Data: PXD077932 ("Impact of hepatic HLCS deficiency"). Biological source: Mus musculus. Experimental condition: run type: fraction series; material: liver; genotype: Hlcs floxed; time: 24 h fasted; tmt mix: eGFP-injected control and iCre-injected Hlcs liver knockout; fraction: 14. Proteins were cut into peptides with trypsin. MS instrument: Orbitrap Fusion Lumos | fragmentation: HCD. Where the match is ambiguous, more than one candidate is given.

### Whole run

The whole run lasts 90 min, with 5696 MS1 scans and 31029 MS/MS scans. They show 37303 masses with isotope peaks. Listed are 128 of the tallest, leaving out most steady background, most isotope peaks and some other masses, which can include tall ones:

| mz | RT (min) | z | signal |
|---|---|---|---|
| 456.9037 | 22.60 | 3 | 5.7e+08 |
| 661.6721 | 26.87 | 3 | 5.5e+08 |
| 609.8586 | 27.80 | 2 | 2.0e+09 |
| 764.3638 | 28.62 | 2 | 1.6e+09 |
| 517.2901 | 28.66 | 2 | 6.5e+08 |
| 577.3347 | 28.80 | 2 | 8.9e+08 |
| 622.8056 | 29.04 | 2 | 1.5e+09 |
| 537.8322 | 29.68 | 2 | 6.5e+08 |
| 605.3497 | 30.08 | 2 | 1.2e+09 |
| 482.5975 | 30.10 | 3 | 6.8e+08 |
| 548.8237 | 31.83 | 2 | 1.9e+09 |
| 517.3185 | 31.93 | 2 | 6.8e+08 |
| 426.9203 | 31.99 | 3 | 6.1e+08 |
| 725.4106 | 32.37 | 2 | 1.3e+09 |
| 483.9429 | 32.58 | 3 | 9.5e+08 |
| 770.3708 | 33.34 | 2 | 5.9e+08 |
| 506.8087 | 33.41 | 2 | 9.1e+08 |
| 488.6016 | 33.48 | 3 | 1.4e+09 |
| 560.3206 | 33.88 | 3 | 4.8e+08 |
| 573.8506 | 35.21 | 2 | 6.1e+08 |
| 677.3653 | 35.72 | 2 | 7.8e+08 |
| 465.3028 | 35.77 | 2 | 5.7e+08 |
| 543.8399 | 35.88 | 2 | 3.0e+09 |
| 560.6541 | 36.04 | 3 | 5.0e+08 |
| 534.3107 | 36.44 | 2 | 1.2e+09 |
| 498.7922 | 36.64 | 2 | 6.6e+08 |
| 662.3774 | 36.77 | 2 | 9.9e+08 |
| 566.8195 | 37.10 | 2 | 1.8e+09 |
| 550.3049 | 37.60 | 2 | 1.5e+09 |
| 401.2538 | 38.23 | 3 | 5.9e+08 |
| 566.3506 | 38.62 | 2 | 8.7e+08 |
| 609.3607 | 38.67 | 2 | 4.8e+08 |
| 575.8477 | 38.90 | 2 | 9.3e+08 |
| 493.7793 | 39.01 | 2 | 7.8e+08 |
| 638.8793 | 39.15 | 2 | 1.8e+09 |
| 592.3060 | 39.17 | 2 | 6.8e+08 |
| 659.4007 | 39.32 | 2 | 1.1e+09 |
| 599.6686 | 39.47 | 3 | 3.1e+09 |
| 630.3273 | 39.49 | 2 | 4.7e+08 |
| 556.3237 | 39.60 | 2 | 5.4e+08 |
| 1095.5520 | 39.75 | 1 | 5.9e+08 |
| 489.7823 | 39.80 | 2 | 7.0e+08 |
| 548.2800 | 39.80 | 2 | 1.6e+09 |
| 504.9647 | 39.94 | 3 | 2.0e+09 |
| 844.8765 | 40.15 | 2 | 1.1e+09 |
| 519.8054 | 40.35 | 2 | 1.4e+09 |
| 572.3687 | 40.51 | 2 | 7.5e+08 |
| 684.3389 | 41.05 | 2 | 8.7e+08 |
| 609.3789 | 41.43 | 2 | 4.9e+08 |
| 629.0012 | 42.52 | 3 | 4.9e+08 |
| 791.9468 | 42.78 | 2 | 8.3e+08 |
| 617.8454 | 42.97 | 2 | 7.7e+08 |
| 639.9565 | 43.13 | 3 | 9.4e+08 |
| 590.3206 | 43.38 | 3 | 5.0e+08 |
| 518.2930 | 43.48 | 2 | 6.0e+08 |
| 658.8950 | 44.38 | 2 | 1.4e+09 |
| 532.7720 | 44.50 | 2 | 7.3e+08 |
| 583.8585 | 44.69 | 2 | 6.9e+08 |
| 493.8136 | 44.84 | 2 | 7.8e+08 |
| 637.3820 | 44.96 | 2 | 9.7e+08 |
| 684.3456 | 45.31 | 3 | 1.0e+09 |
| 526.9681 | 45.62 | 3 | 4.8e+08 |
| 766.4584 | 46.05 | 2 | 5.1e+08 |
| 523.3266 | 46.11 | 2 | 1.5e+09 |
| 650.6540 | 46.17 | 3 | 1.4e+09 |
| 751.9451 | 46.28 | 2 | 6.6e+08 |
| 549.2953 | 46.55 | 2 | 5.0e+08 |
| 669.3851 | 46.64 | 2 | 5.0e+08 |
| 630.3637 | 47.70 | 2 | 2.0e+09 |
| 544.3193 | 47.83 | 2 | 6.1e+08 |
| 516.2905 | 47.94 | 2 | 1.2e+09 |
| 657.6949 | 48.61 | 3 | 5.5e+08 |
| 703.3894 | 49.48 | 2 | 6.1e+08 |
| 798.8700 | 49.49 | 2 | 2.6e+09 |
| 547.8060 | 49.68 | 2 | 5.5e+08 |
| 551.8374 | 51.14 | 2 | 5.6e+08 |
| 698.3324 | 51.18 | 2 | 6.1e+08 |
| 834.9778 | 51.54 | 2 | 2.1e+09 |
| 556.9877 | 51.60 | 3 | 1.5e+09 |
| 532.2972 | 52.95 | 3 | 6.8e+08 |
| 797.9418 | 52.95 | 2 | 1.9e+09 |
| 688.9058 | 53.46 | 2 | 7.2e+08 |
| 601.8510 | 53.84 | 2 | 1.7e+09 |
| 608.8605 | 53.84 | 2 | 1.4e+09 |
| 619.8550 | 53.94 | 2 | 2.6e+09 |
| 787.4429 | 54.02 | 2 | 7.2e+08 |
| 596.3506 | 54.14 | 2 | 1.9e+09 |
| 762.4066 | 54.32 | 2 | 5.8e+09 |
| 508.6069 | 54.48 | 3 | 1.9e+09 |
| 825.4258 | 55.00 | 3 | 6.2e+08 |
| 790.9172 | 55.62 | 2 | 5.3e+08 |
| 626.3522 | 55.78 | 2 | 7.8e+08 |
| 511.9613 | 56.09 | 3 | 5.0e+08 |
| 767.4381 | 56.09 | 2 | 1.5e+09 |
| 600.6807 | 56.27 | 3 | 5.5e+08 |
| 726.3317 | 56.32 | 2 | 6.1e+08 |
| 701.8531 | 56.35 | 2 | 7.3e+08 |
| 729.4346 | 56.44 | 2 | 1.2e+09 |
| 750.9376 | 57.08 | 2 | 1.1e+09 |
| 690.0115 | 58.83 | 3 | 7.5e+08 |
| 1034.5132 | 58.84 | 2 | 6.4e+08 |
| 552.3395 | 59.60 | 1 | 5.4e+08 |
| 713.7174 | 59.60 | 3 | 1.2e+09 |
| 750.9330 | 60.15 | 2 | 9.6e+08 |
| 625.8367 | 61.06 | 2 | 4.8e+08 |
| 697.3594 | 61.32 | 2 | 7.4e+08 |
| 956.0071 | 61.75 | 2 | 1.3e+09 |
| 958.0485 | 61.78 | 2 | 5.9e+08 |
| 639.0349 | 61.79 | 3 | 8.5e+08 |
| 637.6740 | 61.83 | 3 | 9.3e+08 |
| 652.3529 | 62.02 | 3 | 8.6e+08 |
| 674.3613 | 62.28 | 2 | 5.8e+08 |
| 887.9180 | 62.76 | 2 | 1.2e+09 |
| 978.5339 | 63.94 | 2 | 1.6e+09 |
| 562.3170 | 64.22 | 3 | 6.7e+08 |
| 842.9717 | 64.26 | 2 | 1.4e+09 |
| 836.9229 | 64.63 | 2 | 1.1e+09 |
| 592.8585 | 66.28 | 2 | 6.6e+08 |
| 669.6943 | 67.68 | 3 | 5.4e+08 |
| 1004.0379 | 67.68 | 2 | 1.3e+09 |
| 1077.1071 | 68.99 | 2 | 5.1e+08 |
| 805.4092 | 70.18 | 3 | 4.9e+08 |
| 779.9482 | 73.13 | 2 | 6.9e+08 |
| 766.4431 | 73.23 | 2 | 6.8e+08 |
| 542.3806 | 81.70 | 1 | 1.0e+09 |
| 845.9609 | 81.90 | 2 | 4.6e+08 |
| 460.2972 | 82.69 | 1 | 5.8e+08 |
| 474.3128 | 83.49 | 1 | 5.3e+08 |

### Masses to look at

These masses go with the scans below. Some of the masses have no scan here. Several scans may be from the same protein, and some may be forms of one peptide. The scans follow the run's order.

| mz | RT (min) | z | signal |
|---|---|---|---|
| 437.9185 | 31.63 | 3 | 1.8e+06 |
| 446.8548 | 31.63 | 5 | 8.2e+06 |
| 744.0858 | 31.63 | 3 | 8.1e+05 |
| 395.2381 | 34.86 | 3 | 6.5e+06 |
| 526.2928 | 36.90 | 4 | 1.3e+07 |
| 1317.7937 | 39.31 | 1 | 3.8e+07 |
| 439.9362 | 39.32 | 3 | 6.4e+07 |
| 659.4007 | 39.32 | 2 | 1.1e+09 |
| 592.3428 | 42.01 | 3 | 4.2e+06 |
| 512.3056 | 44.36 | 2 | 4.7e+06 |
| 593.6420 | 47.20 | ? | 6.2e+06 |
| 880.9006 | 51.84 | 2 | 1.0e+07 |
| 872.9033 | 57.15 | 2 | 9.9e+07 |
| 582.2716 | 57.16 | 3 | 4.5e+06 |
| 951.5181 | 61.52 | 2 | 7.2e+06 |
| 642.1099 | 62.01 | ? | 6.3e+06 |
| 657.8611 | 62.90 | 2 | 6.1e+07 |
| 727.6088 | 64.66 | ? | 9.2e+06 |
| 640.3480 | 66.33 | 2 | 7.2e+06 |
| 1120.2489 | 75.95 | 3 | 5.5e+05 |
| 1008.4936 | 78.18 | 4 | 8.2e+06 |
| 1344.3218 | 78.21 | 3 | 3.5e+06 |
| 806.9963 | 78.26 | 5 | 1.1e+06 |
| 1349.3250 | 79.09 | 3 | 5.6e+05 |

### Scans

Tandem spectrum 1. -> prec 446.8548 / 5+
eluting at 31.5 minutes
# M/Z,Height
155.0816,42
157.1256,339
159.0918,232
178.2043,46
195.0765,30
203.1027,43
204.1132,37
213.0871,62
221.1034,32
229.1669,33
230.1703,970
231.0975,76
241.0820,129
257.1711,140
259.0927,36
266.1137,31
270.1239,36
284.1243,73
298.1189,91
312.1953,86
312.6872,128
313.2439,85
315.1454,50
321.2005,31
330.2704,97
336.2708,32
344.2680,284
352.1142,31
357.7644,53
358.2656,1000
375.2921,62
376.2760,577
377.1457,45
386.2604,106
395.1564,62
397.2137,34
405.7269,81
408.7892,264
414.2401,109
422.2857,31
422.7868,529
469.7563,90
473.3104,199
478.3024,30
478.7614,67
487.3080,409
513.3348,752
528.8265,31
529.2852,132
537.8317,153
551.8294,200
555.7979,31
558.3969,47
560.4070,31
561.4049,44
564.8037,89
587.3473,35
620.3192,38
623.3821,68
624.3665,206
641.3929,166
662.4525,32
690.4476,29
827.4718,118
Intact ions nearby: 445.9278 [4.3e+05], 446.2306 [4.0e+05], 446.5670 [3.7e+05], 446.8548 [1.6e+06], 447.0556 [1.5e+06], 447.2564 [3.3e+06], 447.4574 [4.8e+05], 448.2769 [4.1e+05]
Candidate: [TMT6plex]-KK[TMT6plex]EEEATEWQHK[TMT6plex]
Estimated probability: 0.75
Other possibilities: K[TMT6plex]K[TMT6plex]EEEATEWQHK[TMT6plex], probability 0.25
The peaks do not settle the modification site.
Protein: Radixin (Rdx, P26043)
Fragment ions, assuming the first: 358.2656 is b1 | 230.1703 is cleaved tag | 513.3348 is y2 | 376.2760 is y1 | 422.7868 is b3 2+ | 487.3080 is b4 2+ | 159.0918 is Imm-W | 624.3665 is y3-NH3 | 551.8294 is b5 2+ | 641.3929 is y3 | 257.1711 is y2 2+ | 529.2852 is y6 2+ | 241.0820 is int. EE-H2O | 312.6872 is y3-NH3 2+ | 827.4718 is y4 | 414.2401 is y4 2+ | 330.2704 is a1 | 469.7563 is y5-H2O 2+ | 564.8037 is y7 2+ | 405.7269 is y4-NH3 2+ | 231.0975 is int. TE | 623.3821 is y3-H2O | 478.7614 is y5 2+ | 213.0871 is int. TE-H2O | 315.1454 is int. WQ | 203.1027 is int. TE-CO | 620.3192 is y8-H2O 2+ | 259.0927 is int. EE | 587.3473 is b6 2+ | 321.2005 is y3 2+ | 555.7979 is y7-H2O 2+ | 478.3024 is b4-H2O 2+

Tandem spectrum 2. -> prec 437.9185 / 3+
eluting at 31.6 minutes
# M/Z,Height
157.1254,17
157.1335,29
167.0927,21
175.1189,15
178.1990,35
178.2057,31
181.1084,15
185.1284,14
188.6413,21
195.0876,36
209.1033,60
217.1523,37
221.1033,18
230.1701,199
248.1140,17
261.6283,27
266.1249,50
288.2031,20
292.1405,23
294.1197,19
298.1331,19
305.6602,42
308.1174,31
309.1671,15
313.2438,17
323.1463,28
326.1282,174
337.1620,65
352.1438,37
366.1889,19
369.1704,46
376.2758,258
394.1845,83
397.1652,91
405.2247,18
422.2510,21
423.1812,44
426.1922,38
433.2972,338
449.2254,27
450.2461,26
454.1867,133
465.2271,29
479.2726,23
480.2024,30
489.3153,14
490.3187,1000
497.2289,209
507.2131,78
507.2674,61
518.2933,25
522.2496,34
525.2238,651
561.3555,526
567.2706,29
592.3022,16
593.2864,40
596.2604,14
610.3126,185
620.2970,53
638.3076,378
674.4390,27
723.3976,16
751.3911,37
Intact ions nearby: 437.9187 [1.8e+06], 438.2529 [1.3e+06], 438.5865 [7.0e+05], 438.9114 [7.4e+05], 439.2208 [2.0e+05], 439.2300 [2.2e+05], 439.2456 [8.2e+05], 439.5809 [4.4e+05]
Candidate: MGHAGAIIAGGK[TMT6plex]
Estimated probability: 0.99
Other possibilities: none
Protein: Succinate--CoA ligase [ADP/GDP-forming] subunit alpha, mitochondrial (Suclg1, Q9WUM5)
Fragment ions: 490.3187 is y3 | 525.2238 is b6 | 561.3555 is y4 | 638.3076 is b7 | 433.2972 is y2 | 376.2758 is y1 | 497.2289 is a6 | 230.1701 is cleaved tag | 610.3126 is a7 | 326.1282 is b3 | 454.1867 is b5 | 397.1652 is b4 | 507.2131 is b6-H2O | 337.1620 is int. HAGA | 209.1033 is int. HA | 620.2970 is b7-H2O | 266.1249 is int. GHA | 369.1704 is a4 | 426.1922 is a5 | 751.3911 is b8 | 217.1523 is y2 2+ | 195.0876 is int. GH | 308.1174 is b3-H2O | 157.1335 is int. AI-CO | 323.1463 is int. GHAG | 674.4390 is y5 | 188.6413 is y1 2+ | 167.0927 is int. GH-CO | 298.1331 is a3 | 723.3976 is a8 | 181.1084 is int. HA-CO | 185.1284 is int. AI

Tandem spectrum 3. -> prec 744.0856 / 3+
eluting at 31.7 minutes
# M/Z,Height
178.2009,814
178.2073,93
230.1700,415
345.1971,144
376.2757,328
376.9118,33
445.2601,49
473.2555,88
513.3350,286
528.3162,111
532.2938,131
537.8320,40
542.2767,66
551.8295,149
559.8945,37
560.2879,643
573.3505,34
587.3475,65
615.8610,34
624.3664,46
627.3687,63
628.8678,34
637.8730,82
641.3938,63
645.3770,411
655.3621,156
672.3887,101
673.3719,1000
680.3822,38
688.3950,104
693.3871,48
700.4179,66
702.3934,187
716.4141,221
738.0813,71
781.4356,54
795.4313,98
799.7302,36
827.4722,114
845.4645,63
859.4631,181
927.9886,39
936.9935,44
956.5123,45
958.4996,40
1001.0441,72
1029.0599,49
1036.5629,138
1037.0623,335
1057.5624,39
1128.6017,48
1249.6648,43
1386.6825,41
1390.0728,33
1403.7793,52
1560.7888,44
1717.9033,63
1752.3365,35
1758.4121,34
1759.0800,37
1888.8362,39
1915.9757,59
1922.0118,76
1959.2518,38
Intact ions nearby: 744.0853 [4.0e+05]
Candidate: [TMT6plex]-KK[TMT6plex]EEEATEWQHK[TMT6plex]
Estimated probability: 0.95
Other possibilities: none
Protein: Radixin (Rdx, P26043)
Fragment ions: 230.1700 is cleaved tag | 376.2757 is y1 | 513.3350 is y2 | 702.3934 is b8 2+ | 859.4631 is b10 2+ | 551.8295 is b5 2+ | 827.4722 is y4 | 795.4313 is b9 2+ | 637.8730 is b7 2+ | 738.0813 is precursor-H2O 3+ | 587.3475 is b6 2+ | 641.3938 is y3 | 1717.9033 is b10 | 1403.7793 is b8 | 693.3871 is b8-H2O 2+ | 1128.6017 is y7 | 624.3664 is y3-NH3 | 956.5123 is y5 | 936.9935 is y11 2+ | 1386.6825 is y9 | 927.9886 is b11 2+ | 1057.5624 is y6 | 628.8678 is b7-H2O 2+

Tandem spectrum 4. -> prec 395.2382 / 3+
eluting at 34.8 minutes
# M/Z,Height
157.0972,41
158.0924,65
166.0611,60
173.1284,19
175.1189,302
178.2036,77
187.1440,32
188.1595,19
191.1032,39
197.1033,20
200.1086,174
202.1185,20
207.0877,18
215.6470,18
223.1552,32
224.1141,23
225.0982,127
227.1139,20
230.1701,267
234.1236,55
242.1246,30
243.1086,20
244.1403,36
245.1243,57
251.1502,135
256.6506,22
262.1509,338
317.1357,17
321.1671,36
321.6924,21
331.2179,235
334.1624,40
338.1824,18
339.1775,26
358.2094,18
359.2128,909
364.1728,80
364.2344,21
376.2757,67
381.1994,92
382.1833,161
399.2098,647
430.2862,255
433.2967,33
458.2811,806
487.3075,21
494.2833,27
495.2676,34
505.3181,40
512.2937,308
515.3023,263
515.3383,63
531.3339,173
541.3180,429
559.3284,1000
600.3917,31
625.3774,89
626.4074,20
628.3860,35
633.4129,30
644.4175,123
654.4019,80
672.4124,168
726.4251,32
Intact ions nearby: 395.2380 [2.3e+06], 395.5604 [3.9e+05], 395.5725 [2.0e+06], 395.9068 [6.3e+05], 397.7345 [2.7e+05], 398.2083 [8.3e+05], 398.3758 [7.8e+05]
Candidate: [TMT6plex]-EVTLIHSR
Estimated probability: 0.99
Other possibilities: none
Protein: Ferroptosis suppressor protein 1 (Aifm2, Q8BUE4)
Fragment ions: 559.3284 is b3 | 359.2128 is b1 | 458.2811 is b2 | 399.2098 is y3 | 541.3180 is b3-H2O | 262.1509 is y2 | 512.2937 is y4 | 175.1189 is y1 | 230.1701 is cleaved tag | 430.2862 is a2 | 331.2179 is a1 | 200.1086 is y3 2+ | 531.3339 is a3 | 672.4124 is b4 | 382.1833 is y3-NH3 | 251.1502 is int. IH | 225.0982 is int. HS | 644.4175 is a4 | 381.1994 is y3-H2O | 625.3774 is y5 | 654.4019 is b4-H2O | 158.0924 is y1-NH3 | 245.1243 is y2-NH3 | 191.1032 is y3-H2O 2+ | 244.1403 is y2-H2O | 495.2676 is y4-NH3 | 223.1552 is int. IH-CO | 726.4251 is y6 | 494.2833 is y4-H2O | 256.6506 is y4 2+ | 364.2344 is int. LIH | 197.1033 is int. HS-CO | 207.0877 is int. HS-H2O | 338.1824 is int. IHS

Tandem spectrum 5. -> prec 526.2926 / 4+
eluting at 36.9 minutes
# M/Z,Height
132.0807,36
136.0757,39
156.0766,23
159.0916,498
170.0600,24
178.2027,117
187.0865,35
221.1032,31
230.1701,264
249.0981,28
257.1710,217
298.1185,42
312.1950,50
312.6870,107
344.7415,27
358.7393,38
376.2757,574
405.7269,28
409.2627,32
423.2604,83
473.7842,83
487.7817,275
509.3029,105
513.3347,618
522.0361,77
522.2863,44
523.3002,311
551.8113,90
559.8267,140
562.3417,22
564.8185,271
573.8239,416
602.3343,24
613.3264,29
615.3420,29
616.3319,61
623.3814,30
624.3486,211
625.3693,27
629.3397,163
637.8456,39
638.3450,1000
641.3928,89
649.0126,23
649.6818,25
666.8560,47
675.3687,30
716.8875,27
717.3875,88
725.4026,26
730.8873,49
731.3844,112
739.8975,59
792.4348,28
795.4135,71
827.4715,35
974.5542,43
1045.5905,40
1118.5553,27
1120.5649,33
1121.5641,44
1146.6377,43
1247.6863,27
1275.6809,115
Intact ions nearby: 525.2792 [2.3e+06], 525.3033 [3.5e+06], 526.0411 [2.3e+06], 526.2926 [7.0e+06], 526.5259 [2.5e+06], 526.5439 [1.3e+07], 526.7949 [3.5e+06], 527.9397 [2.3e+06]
Relative to scan 3, the neutral mass is about 128.09 Da lighter. Shared peaks include scan 3's y1, y2, y3 and y4. Moved by the same mass, divided by the ion's charge: scan 3's b5 2+ to 487.7817 (b4 2+ here), b6 2+ to 523.3002 (b5 2+ here), b7 2+ to 573.8239 (b6 2+ here), b8 to 1275.6809 (b7 here), b8 2+ to 638.3450 (b7 2+ here).
Candidate: [TMT6plex]-K[TMT6plex]EEEATEWQHK[TMT6plex]
Estimated probability: 0.99
Other possibilities: none
Protein: Radixin (Rdx, P26043)
Fragment ions: 638.3450 is b7 2+ | 513.3347 is y2 | 376.2757 is y1 | 159.0916 is Imm-W | 573.8239 is b6 2+ | 523.3002 is b5 2+ | 487.7817 is b4 2+ | 564.8185 is b6-H2O 2+ | 230.1701 is cleaved tag | 257.1710 is y2 2+ | 629.3397 is b7-H2O 2+ | 1275.6809 is b7 | 731.3844 is b8 2+ | 312.6870 is y3-NH3 2+ | 641.3928 is y3 | 423.2604 is b3 2+ | 522.0361 is precursor-NH3 4+ | 795.4135 is b9 2+ | 522.2863 is precursor-NH3 4+ isotope | 974.5542 is b4 | 1146.6377 is b6 | 1045.5905 is b5 | 358.7393 is b2 2+ | 827.4715 is y4 | 623.3814 is y3-H2O | 405.7269 is y4-NH3 2+ | 1247.6863 is a7

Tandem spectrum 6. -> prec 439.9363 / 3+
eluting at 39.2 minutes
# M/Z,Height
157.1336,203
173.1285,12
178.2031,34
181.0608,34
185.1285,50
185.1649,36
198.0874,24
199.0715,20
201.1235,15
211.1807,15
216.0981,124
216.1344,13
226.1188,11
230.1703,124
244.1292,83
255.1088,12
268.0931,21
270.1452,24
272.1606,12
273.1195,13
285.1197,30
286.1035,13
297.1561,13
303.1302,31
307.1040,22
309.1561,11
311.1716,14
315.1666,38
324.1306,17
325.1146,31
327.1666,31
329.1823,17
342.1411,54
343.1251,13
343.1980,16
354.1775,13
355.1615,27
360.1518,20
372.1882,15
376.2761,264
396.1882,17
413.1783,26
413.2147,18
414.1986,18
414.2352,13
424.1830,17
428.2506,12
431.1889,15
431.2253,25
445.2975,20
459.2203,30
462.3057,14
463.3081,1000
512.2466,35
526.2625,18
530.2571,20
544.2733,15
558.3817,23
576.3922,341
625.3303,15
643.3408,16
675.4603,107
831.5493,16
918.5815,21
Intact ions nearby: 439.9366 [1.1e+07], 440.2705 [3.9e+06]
Candidate: AISQSGVVISK[TMT6plex]
Estimated probability: 0.99
Other possibilities: none
Protein: Carboxylesterase 3A (Ces3a, Q63880)
Fragment ions: 463.3081 is y2 | 576.3922 is y3 | 376.2761 is y1 | 157.1336 is a2 | 230.1703 is cleaved tag | 216.0981 is int. SQ | 675.4603 is y4 | 244.1292 is int. SGV | 185.1285 is b2 | 303.1302 is int. SQS | 285.1197 is int. SQS-H2O | 198.0874 is int. SQ-H2O | 558.3817 is y3-H2O | 918.5815 is y7 | 360.1518 is int. SQSG | 445.2975 is y2-H2O | 526.2625 is b6-H2O | 329.1823 is int. ISQ | 343.1980 is int. SGVV | 643.3408 is b7 | 831.5493 is y6 | 201.1235 is int. IS | 625.3303 is b7-H2O | 544.2733 is b6 | 372.1882 is int. QSGV | 311.1716 is int. ISQ-H2O | 273.1195 is int. QSG | 272.1606 is b3 | 173.1285 is int. IS-CO | 255.1088 is int. QSG-H2O | 226.1188 is int. SGV-H2O

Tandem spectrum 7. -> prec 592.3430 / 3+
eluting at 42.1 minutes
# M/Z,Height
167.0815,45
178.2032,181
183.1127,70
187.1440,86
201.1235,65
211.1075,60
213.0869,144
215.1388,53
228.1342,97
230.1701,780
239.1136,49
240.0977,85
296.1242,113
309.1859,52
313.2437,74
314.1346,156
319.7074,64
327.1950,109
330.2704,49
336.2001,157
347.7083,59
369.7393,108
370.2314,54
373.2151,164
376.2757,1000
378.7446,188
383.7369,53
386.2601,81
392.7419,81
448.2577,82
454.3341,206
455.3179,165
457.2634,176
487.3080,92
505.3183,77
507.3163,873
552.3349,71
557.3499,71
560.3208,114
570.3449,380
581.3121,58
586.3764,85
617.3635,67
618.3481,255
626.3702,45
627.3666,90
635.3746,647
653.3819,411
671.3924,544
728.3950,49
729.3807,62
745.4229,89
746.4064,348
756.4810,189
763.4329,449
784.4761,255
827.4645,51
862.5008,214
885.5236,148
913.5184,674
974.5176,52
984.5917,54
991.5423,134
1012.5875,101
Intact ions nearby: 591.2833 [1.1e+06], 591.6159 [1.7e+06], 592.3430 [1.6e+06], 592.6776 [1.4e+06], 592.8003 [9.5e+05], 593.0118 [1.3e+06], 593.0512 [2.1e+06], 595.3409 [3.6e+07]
Candidate: K[TMT6plex]PDTIEVQQMK[TMT6plex]
Estimated probability: 0.98
Other possibilities: none
Protein: Radixin (Rdx, P26043) (or a close relative)
Fragment ions: 376.2757 is y1 | 507.3163 is y2 | 230.1701 is cleaved tag | 913.5184 is b6 | 635.3746 is y3 | 671.3924 is b4 | 763.4329 is y4 | 653.3819 is b4-H2O | 570.3449 is b3 | 746.4064 is y4-NH3 | 784.4761 is b5 | 618.3481 is y3-NH3 | 862.5008 is y5 | 756.4810 is a5 | 457.2634 is b6 2+ | 455.3179 is b2 | 336.2001 is b4 2+ | 314.1346 is int. PDT | 885.5236 is a6 | 213.0869 is int. PD | 991.5423 is y6 | 296.1242 is int. PDT-H2O | 327.1950 is b4-H2O 2+ | 1012.5875 is b7 | 228.1342 is int. VQ | 745.4229 is y4-H2O | 187.1440 is int. TI-CO | 448.2577 is b6-H2O 2+ | 392.7419 is b5 2+ | 552.3349 is b3-H2O | 617.3635 is y3-H2O | 984.5917 is a7 | 215.1388 is int. TI | 383.7369 is b5-H2O 2+ | 974.5176 is y6-NH3 | 330.2704 is a1

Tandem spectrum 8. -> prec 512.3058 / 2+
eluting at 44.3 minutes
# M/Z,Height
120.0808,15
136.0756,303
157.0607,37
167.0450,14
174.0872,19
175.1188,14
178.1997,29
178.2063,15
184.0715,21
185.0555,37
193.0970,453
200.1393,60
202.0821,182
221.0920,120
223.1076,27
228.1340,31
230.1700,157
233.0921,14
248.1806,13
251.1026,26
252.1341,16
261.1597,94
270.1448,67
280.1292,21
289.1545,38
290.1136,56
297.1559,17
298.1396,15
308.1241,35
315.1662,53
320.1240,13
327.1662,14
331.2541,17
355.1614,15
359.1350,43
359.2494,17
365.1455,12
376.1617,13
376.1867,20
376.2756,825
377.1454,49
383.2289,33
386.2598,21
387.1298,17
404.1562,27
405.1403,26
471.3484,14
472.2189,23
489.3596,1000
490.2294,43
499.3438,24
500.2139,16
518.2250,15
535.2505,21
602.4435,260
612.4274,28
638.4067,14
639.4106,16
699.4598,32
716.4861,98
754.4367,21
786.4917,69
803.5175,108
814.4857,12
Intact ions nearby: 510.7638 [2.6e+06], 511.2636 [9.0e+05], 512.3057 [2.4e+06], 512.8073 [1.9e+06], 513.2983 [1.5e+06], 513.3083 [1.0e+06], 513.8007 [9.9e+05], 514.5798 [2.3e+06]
Candidate: GYSNLLK[TMT6plex]
Estimated probability: 0.98
Other possibilities: none
Protein: Probable ATP-dependent RNA helicase DDX5 (Ddx5, Q61656)
Fragment ions: 489.3596 is y2 | 376.2756 is y1 | 193.0970 is a2 | 136.0756 is Imm-Y | 602.4435 is y3 | 202.0821 is int. SN | 230.1700 is cleaved tag | 221.0920 is b2 | 803.5175 is y5 | 716.4861 is y4 | 786.4917 is y5-NH3 | 200.1393 is int. NL-CO | 290.1136 is b3-H2O | 315.1662 is int. SNL | 308.1241 is b3 | 699.4598 is y4-NH3 | 228.1340 is int. NL | 404.1562 is b4-H2O | 223.1076 is int. YS-CO | 251.1026 is int. YS | 405.1403 is b4-NH3 | 535.2505 is b5 | 280.1292 is a3 | 184.0715 is int. SN-H2O | 174.0872 is int. SN-CO | 297.1559 is int. SNL-H2O | 359.2494 is y1-NH3 | 518.2250 is b5-NH3 | 471.3484 is y2-H2O | 233.0921 is int. YS-H2O | 365.1455 is int. YSN

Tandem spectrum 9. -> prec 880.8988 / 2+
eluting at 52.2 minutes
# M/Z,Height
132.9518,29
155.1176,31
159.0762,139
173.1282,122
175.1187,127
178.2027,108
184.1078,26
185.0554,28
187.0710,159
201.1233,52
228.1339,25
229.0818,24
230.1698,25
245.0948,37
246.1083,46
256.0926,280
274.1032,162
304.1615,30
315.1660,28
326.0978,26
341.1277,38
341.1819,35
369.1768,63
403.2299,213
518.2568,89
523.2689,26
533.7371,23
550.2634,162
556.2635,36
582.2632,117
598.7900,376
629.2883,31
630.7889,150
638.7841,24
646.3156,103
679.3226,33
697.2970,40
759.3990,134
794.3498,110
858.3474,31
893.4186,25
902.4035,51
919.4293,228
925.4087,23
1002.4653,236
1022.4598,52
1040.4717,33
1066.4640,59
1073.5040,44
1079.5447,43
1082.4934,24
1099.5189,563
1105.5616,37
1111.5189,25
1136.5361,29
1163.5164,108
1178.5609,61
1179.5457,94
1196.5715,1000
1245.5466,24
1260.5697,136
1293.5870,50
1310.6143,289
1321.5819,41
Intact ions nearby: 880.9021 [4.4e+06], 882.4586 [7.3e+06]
Candidate: DASINPPM[Oxidation]C[Carbamidomethyl]LQDVER
Estimated probability: 0.99
Other possibilities: none
Protein: Carboxylesterase 3A (Ces3a, Q63880)
Fragment ions: 1196.5715 is y10-CH4SO | 1099.5189 is y9-CH4SO | 598.7900 is y10-CH4SO 2+ | 1310.6143 is y11-CH4SO | 256.0926 is b3-H2O | 1002.4653 is y8-CH4SO | 919.4293 is y7 | 403.2299 is y3 | 274.1032 is b3 | 550.2634 is y9-CH4SO 2+ | 187.0710 is b2 | 630.7889 is y10 2+ | 159.0762 is a2 | 1260.5697 is y10 | 759.3990 is y6 | 175.1187 is y1 | 582.2632 is y9 2+ | 1163.5164 is y9 | 646.3156 is y5 | 1179.5457 is b11-CH4SO | 518.2568 is y4 | 369.1768 is b4-H2O | 1066.4640 is y8 | 902.4035 is y7-NH3 | 246.1083 is a3 | 629.2883 is y5-NH3 | 304.1615 is y2 | 315.1660 is int. SIN | 533.7371 is y8 2+

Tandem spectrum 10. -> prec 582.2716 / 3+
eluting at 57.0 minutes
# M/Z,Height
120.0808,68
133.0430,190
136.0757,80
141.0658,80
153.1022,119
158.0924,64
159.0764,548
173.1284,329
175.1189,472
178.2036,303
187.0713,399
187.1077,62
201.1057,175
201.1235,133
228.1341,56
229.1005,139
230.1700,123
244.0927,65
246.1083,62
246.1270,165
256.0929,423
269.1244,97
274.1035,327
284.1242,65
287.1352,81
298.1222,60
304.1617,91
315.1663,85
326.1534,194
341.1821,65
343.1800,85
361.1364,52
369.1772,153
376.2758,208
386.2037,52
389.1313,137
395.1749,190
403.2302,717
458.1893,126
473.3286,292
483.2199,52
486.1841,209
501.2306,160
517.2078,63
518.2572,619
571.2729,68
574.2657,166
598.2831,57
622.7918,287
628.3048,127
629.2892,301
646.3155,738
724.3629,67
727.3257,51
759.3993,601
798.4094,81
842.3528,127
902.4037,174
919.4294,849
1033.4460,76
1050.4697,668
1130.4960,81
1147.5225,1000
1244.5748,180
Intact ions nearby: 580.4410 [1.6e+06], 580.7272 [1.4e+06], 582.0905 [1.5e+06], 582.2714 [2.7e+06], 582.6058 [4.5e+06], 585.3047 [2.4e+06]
Against scan 9, the neutral mass is about 15.99 Da lighter. Shared peaks include scan 9's b3, y1, y2, y3, y4, y5, y6 and y7. Moved by the same mass, divided by the ion's charge: scan 9's y8 to 1050.4697, y9 to 1147.5225, y9 2+ to 574.2657, y10 to 1244.5748, y10 2+ to 622.7918.
Candidate: DASINPPMC[Carbamidomethyl]LQDVER
Estimated probability: 0.99
Other possibilities: none
Protein: Carboxylesterase 3A (Ces3a, Q63880)
Fragment ions: 1147.5225 is y9 | 919.4294 is y7 | 646.3155 is y5 | 403.2302 is y3 | 1050.4697 is y8 | 518.2572 is y4 | 759.3993 is y6 | 159.0764 is a2 | 175.1189 is y1 | 256.0929 is b3-H2O | 187.0713 is b2 | 173.1284 is int. SI-CO | 274.1035 is b3 | 629.2892 is y5-NH3 | 622.7918 is y10 2+ | 486.1841 is int. PPMC[Carbamidomethyl] | 326.1534 is int. PPM | 133.0430 is Imm-C(cam) | 1244.5748 is y10 | 201.1057 is int. PM-CO | 902.4037 is y7-NH3 | 574.2657 is y9 2+ | 501.2306 is b5 | 369.1772 is b4-H2O | 229.1005 is int. PM | 389.1313 is int. PMC[Carbamidomethyl] | 201.1235 is int. SI | 628.3048 is y5-H2O | 304.1617 is y2 | 315.1663 is int. SIN | 1130.4960 is y9-NH3 | 287.1352 is y2-NH3 | 1033.4460 is y8-NH3 | 244.0927 is int. QD | 158.0924 is y1-NH3 | 517.2078 is int. C[Carbamidomethyl]LQD | 246.1083 is a3 | 598.2831 is b6 | 228.1341 is int. IN | 386.2037 is y3-NH3 | 483.2199 is b5-H2O | 727.3257 is int. PPMC[Carbamidomethyl]LQ

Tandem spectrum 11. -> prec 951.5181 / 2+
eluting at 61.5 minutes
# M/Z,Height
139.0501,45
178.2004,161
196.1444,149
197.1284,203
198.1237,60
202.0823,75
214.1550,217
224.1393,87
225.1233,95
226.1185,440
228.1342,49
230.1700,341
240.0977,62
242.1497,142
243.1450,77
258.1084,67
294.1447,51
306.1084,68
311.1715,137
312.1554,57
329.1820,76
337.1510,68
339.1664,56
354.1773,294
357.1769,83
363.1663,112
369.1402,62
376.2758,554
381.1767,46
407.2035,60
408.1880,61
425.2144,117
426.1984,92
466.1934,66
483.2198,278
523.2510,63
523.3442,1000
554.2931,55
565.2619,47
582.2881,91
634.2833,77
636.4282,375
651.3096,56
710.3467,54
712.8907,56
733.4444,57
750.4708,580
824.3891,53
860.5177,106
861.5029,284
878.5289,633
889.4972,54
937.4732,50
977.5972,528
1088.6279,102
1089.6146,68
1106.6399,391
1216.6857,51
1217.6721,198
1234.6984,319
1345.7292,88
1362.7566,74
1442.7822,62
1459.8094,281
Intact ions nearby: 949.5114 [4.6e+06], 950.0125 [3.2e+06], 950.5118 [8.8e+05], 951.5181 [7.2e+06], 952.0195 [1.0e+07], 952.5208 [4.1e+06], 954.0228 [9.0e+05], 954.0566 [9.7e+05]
Candidate: QLSNPQQEVQNIFK[TMT6plex]
Estimated probability: 0.99
Other possibilities: none
Protein: AP-2 complex subunit alpha-2 (Ap2a2, P17427)
Fragment ions: 523.3442 is y2 | 878.5289 is y5 | 750.4708 is y4 | 376.2758 is y1 | 977.5972 is y6 | 226.1185 is int. PQ | 1106.6399 is y7 | 636.4282 is y3 | 230.1700 is cleaved tag | 1234.6984 is y8 | 354.1773 is int. PQQ | 861.5029 is y5-NH3 | 1459.8094 is y10 | 483.2198 is int. PQQE | 214.1550 is a2 | 1217.6721 is y8-NH3 | 242.1497 is b2 | 311.1715 is b3-H2O | 425.2144 is b4-H2O | 1088.6279 is y7-H2O | 225.1233 is b2-NH3 | 426.1984 is b4-NH3 | 582.2881 is int. PQQEV | 1345.7292 is y9-NH3 | 224.1393 is b2-H2O | 357.1769 is int. QEV | 329.1820 is b3 | 202.0823 is int. SN | 1362.7566 is y9 | 1089.6146 is y7-NH3 | 258.1084 is int. QE | 523.2510 is b5-NH3 | 1442.7822 is y10-NH3 | 240.0977 is int. QE-H2O | 198.1237 is int. PQ-CO | 733.4444 is y4-NH3 | 312.1554 is b3-NH3 | 339.1664 is int. QEV-H2O | 651.3096 is b6-NH3 | 710.3467 is int. PQQEVQ | 1216.6857 is y8-H2O | 228.1342 is int. VQ

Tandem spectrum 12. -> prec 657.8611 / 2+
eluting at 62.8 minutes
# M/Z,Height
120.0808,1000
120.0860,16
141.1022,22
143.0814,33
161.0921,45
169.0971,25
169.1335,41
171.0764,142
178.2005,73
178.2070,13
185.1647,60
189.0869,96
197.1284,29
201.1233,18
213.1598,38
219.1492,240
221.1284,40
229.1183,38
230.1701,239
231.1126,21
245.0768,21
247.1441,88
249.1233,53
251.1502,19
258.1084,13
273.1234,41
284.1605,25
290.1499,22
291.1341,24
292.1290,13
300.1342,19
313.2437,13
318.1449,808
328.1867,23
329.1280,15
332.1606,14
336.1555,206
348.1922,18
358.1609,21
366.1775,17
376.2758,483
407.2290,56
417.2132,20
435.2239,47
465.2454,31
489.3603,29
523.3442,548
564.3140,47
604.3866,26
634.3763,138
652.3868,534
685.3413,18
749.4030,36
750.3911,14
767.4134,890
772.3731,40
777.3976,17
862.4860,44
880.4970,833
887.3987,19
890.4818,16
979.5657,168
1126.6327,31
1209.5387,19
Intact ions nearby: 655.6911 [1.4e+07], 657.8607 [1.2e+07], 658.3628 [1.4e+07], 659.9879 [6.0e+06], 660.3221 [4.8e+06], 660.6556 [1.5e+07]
Candidate: STFVLDEFK[TMT6plex]
Estimated probability: 0.99
Other possibilities: none
Protein: Elongation factor 1-gamma (Eef1g, Q9D8N0)
Fragment ions: 120.0808 is Imm-F | 767.4134 is y4 | 880.4970 is y5 | 318.1449 is b3-H2O | 523.3442 is y2 | 652.3868 is y3 | 376.2758 is y1 | 219.1492 is int. FV-CO | 230.1701 is cleaved tag | 336.1555 is b3 | 979.5657 is y6 | 171.0764 is b2-H2O | 634.3763 is y3-H2O | 189.0869 is b2 | 247.1441 is int. FV | 185.1647 is int. VL-CO | 407.2290 is a4 | 249.1233 is int. TF | 435.2239 is b4 | 161.0921 is a2 | 862.4860 is y5-H2O | 221.1284 is int. TF-CO | 213.1598 is int. VL | 229.1183 is int. LD | 749.4030 is y4-H2O | 1126.6327 is y7 | 328.1867 is int. VLD | 231.1126 is int. TF-H2O | 358.1609 is int. LDE | 245.0768 is int. DE | 417.2132 is b4-H2O | 348.1922 is int. TFV | 201.1233 is int. LD-CO | 750.3911 is y4-NH3

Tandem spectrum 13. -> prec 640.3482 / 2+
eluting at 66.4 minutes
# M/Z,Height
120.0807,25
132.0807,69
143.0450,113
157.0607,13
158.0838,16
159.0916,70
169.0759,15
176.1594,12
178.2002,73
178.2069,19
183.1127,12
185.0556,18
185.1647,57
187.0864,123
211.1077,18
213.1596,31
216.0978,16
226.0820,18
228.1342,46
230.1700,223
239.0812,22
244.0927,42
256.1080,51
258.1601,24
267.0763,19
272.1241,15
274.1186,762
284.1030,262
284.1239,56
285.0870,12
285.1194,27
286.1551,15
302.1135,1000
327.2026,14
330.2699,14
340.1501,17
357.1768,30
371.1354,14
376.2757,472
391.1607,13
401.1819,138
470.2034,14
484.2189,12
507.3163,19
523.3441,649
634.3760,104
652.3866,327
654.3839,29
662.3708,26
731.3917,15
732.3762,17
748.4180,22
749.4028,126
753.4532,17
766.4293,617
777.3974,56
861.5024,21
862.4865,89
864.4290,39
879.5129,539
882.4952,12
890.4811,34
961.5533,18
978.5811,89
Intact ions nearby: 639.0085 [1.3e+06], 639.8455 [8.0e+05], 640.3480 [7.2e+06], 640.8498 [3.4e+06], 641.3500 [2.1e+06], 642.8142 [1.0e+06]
Candidate: DWVLNEFK[TMT6plex]
Estimated probability: 0.99
Other possibilities: none
Protein: Probable ATP-dependent RNA helicase DDX5 (Ddx5, Q61656)
Fragment ions: 302.1135 is b2 | 274.1186 is a2 | 523.3441 is y2 | 766.4293 is y4 | 879.5129 is y5 | 376.2757 is y1 | 652.3866 is y3 | 284.1030 is b2-H2O | 230.1700 is cleaved tag | 401.1819 is b3 | 749.4028 is y4-NH3 | 634.3760 is y3-H2O | 978.5811 is y6 | 862.4865 is y5-NH3 | 159.0916 is Imm-W | 185.1647 is int. VL-CO | 228.1342 is int. LN | 244.0927 is int. NE | 213.1596 is int. VL | 357.1768 is int. LNE | 120.0807 is Imm-F | 258.1601 is int. WV-CO | 748.4180 is y4-H2O | 861.5024 is y5-H2O | 226.0820 is int. NE-H2O | 961.5533 is y6-NH3 | 216.0978 is int. NE-CO | 286.1551 is int. WV | 327.2026 is int. VLN | 391.1607 is int. NEF

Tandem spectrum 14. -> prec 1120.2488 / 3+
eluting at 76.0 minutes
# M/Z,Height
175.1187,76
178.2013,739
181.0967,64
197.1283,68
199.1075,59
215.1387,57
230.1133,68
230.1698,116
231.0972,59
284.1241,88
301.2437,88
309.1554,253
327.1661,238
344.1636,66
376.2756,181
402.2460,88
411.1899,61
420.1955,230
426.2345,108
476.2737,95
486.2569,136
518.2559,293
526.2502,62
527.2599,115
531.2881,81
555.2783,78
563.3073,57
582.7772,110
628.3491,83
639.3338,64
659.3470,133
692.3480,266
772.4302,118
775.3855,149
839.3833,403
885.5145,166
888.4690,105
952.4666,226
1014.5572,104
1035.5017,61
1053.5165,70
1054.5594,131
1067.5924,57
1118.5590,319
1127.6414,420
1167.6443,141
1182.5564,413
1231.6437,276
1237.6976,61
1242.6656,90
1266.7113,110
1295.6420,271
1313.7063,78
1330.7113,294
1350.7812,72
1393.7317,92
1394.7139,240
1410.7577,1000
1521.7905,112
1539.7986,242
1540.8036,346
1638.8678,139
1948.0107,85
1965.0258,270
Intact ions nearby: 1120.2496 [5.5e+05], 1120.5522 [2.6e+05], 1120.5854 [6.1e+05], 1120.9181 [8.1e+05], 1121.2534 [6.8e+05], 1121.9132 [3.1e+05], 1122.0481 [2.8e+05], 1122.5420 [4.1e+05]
Candidate: [TMT6plex]-VM[Oxidation]SEM[Oxidation]LTELVPTQVEPADLELLQELNR
Estimated probability: 0.99
Other possibilities: none
Protein: Target of Myb1 membrane trafficking protein (Tom1, O88746)
Fragment ions: 1410.7577 is y12 | 1127.6414 is y9 | 1182.5564 is b8 | 839.3833 is b5 | 1540.8036 is y13 isotope | 1118.5590 is b8-CH4SO | 1330.7113 is b10-CH4SO | 1231.6437 is b9-CH4SO | 1295.6420 is b9 | 1965.0258 is y17 | 692.3480 is b4 | 309.1554 is int. PTQ-H2O | 1539.7986 is y13 | 1394.7139 is b10 | 327.1661 is int. PTQ | 952.4666 is b6 | 885.5145 is y7 | 775.3855 is b5-CH4SO | 1638.8678 is y14 | 659.3470 is y5 | 772.4302 is y6 | 230.1698 is cleaved tag | 1521.7905 is y13-H2O | 426.2345 is int. VPTQ | 888.4690 is b6-CH4SO | 1014.5572 is y8 | 476.2737 is b2 | 1393.7317 is y12-NH3 | 1242.6656 is y10 | 402.2460 is y3 | 301.2437 is a1 | 284.1241 is int. PAD | 1948.0107 is y17-NH3 | 628.3491 is b4-CH4SO | 531.2881 is y4 | 555.2783 is int. PTQVE | 1313.7063 is y11 | 175.1187 is y1 | 1053.5165 is b7 | 197.1283 is int. VP | 230.1133 is int. TQ | 639.3338 is int. PADLEL | 181.0967 is int. PT-H2O | 526.2502 is int. PADLE | 1035.5017 is b7-H2O | 199.1075 is int. PT | 231.0972 is int. TE | 563.3073 is b3 | 215.1387 is int. LT

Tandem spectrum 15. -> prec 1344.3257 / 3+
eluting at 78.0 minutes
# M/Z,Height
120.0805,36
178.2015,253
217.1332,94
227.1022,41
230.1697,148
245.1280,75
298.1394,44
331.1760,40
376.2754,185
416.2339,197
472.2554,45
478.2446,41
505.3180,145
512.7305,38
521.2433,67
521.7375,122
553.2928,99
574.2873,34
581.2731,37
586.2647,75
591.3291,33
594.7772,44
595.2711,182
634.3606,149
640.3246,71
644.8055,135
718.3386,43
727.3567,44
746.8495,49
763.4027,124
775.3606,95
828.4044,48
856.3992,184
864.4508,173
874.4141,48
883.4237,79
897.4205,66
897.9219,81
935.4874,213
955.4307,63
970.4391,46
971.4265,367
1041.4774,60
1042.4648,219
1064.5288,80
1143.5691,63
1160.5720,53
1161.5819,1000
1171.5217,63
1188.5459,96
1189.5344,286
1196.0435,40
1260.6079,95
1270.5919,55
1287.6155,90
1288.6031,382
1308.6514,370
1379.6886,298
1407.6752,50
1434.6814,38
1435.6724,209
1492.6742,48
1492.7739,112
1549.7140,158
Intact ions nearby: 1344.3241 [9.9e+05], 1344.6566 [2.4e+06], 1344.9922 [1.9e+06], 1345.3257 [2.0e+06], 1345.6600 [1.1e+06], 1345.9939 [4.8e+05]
Candidate: [TMT6plex]-ADHSSEN[Deamidated]AFVFGGPFLTDESSLLAFPEATEEEK[TMT6plex]
Estimated probability: 0.95
Other possibilities: none
Protein: Carboxylesterase 3A (Ces3a, Q63880)
Fragment ions: 1161.5819 is y8 | 1288.6031 is b10 | 1308.6514 is y9 | 971.4265 is b7 | 1379.6886 is y10 | 1189.5344 is b9 | 1042.4648 is b8 | 935.4874 is y6 | 1435.6724 is b11 | 416.2339 is b2 | 376.2754 is y1 | 856.3992 is b6 | 595.2711 is b9 2+ | 864.4508 is y5 | 1549.7140 is b13 | 634.3606 is y3 | 230.1697 is cleaved tag | 505.3180 is y2 | 644.8055 is b10 2+ | 763.4027 is y4 | 521.7375 is b8 2+ | 1492.7739 is y11 | 553.2928 is b3 | 1260.6079 is a10 | 775.3606 is b13 2+ | 217.1332 is int. PF-CO | 897.9219 is b15 2+ isotope | 1064.5288 is y7 | 245.1280 is int. PF | 586.2647 is b9-H2O 2+ | 640.3246 is b4 | 897.4205 is b15 2+ | 1143.5691 is y8-H2O | 1171.5217 is b9-H2O | 1270.5919 is b10-H2O | 1407.6752 is a11 | 746.8495 is b12 2+ | 828.4044 is a6 | 727.3567 is b5 | 298.1394 is int. PEA | 718.3386 is b11 2+ | 227.1022 is int. PE | 512.7305 is b8-H2O 2+ | 120.0805 is Imm-F | 574.2873 is int. PFLTD

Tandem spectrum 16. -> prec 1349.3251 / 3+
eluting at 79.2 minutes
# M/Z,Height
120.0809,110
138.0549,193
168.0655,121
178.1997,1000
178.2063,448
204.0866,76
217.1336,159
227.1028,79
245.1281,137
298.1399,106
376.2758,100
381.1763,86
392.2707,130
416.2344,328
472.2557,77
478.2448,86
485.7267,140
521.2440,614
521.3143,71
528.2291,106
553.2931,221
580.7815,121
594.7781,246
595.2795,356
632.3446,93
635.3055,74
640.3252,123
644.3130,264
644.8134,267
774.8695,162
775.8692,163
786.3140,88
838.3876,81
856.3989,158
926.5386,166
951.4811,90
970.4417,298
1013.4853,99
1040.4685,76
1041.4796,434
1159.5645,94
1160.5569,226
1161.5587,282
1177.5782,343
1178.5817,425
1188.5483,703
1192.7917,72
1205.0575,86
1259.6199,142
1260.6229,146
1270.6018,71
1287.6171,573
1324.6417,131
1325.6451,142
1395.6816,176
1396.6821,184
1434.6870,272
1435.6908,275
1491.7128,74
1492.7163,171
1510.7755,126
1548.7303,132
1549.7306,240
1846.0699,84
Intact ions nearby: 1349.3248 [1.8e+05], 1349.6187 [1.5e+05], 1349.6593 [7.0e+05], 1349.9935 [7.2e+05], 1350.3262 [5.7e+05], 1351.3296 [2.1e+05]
Candidate: none found

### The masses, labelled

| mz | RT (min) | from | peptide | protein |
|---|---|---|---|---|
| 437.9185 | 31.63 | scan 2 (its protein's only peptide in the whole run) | MGHAGAIIAGGK[TMT6plex] | Suclg1 (rests on one peptide) |
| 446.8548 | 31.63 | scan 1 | [TMT6plex]-KK[TMT6plex]EEEATEWQHK[TMT6plex] (site uncertain) | Rdx |
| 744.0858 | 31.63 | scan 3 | [TMT6plex]-KK[TMT6plex]EEEATEWQHK[TMT6plex] | Rdx |
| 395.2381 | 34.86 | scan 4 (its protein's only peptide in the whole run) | [TMT6plex]-EVTLIHSR | Aifm2 (rests on one peptide) |
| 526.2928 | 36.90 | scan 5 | [TMT6plex]-K[TMT6plex]EEEATEWQHK[TMT6plex] | Rdx |
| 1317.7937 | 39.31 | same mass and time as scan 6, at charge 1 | AISQSGVVISK[TMT6plex] | Ces3a |
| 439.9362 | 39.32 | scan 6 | AISQSGVVISK[TMT6plex] | Ces3a |
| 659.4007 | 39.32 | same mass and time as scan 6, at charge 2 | AISQSGVVISK[TMT6plex] | Ces3a |
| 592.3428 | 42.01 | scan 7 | K[TMT6plex]PDTIEVQQMK[TMT6plex] | Rdx (or a close relative) |
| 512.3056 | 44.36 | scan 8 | GYSNLLK[TMT6plex] | Ddx5 |
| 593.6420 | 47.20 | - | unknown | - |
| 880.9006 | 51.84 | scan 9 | DASINPPM[Oxidation]C[Carbamidomethyl]LQDVER | Ces3a |
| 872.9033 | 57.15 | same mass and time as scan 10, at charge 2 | DASINPPMC[Carbamidomethyl]LQDVER | Ces3a |
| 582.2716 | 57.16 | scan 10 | DASINPPMC[Carbamidomethyl]LQDVER | Ces3a |
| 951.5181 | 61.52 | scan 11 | QLSNPQQEVQNIFK[TMT6plex] | Ap2a2 |
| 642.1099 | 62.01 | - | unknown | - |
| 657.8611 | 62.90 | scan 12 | STFVLDEFK[TMT6plex] | Eef1g |
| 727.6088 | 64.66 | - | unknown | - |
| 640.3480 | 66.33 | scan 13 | DWVLNEFK[TMT6plex] | Ddx5 |
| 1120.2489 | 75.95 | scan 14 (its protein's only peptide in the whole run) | [TMT6plex]-VM[Oxidation]SEM[Oxidation]LTELVPTQVEPADLELLQELNR | Tom1 (rests on one peptide) |
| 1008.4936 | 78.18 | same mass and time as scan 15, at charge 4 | [TMT6plex]-ADHSSEN[Deamidated]AFVFGGPFLTDESSLLAFPEATEEEK[TMT6plex] | Ces3a |
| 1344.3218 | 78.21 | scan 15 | [TMT6plex]-ADHSSEN[Deamidated]AFVFGGPFLTDESSLLAFPEATEEEK[TMT6plex] | Ces3a |
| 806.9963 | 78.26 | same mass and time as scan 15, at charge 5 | [TMT6plex]-ADHSSEN[Deamidated]AFVFGGPFLTDESSLLAFPEATEEEK[TMT6plex] | Ces3a |
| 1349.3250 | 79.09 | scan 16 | unknown | - |

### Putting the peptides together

- Scans 1, 3, 5 and 7: 3 peptides of Radixin (Rdx, P26043). These scans cover residues 296-306 and 437-448 of its 583 residues. 1 of the peptides could also come from a close relative.
- Scans 6, 9, 10 and 15: 3 peptides of Carboxylesterase 3A (Ces3a, Q63880). These scans cover residues 92-106, 254-264 and 458-490 of its 571 residues.
- Scans 8 and 13: 2 peptides of Probable ATP-dependent RNA helicase DDX5 (Ddx5, Q61656). These scans cover residues 381-388 and 517-523 of its 614 residues.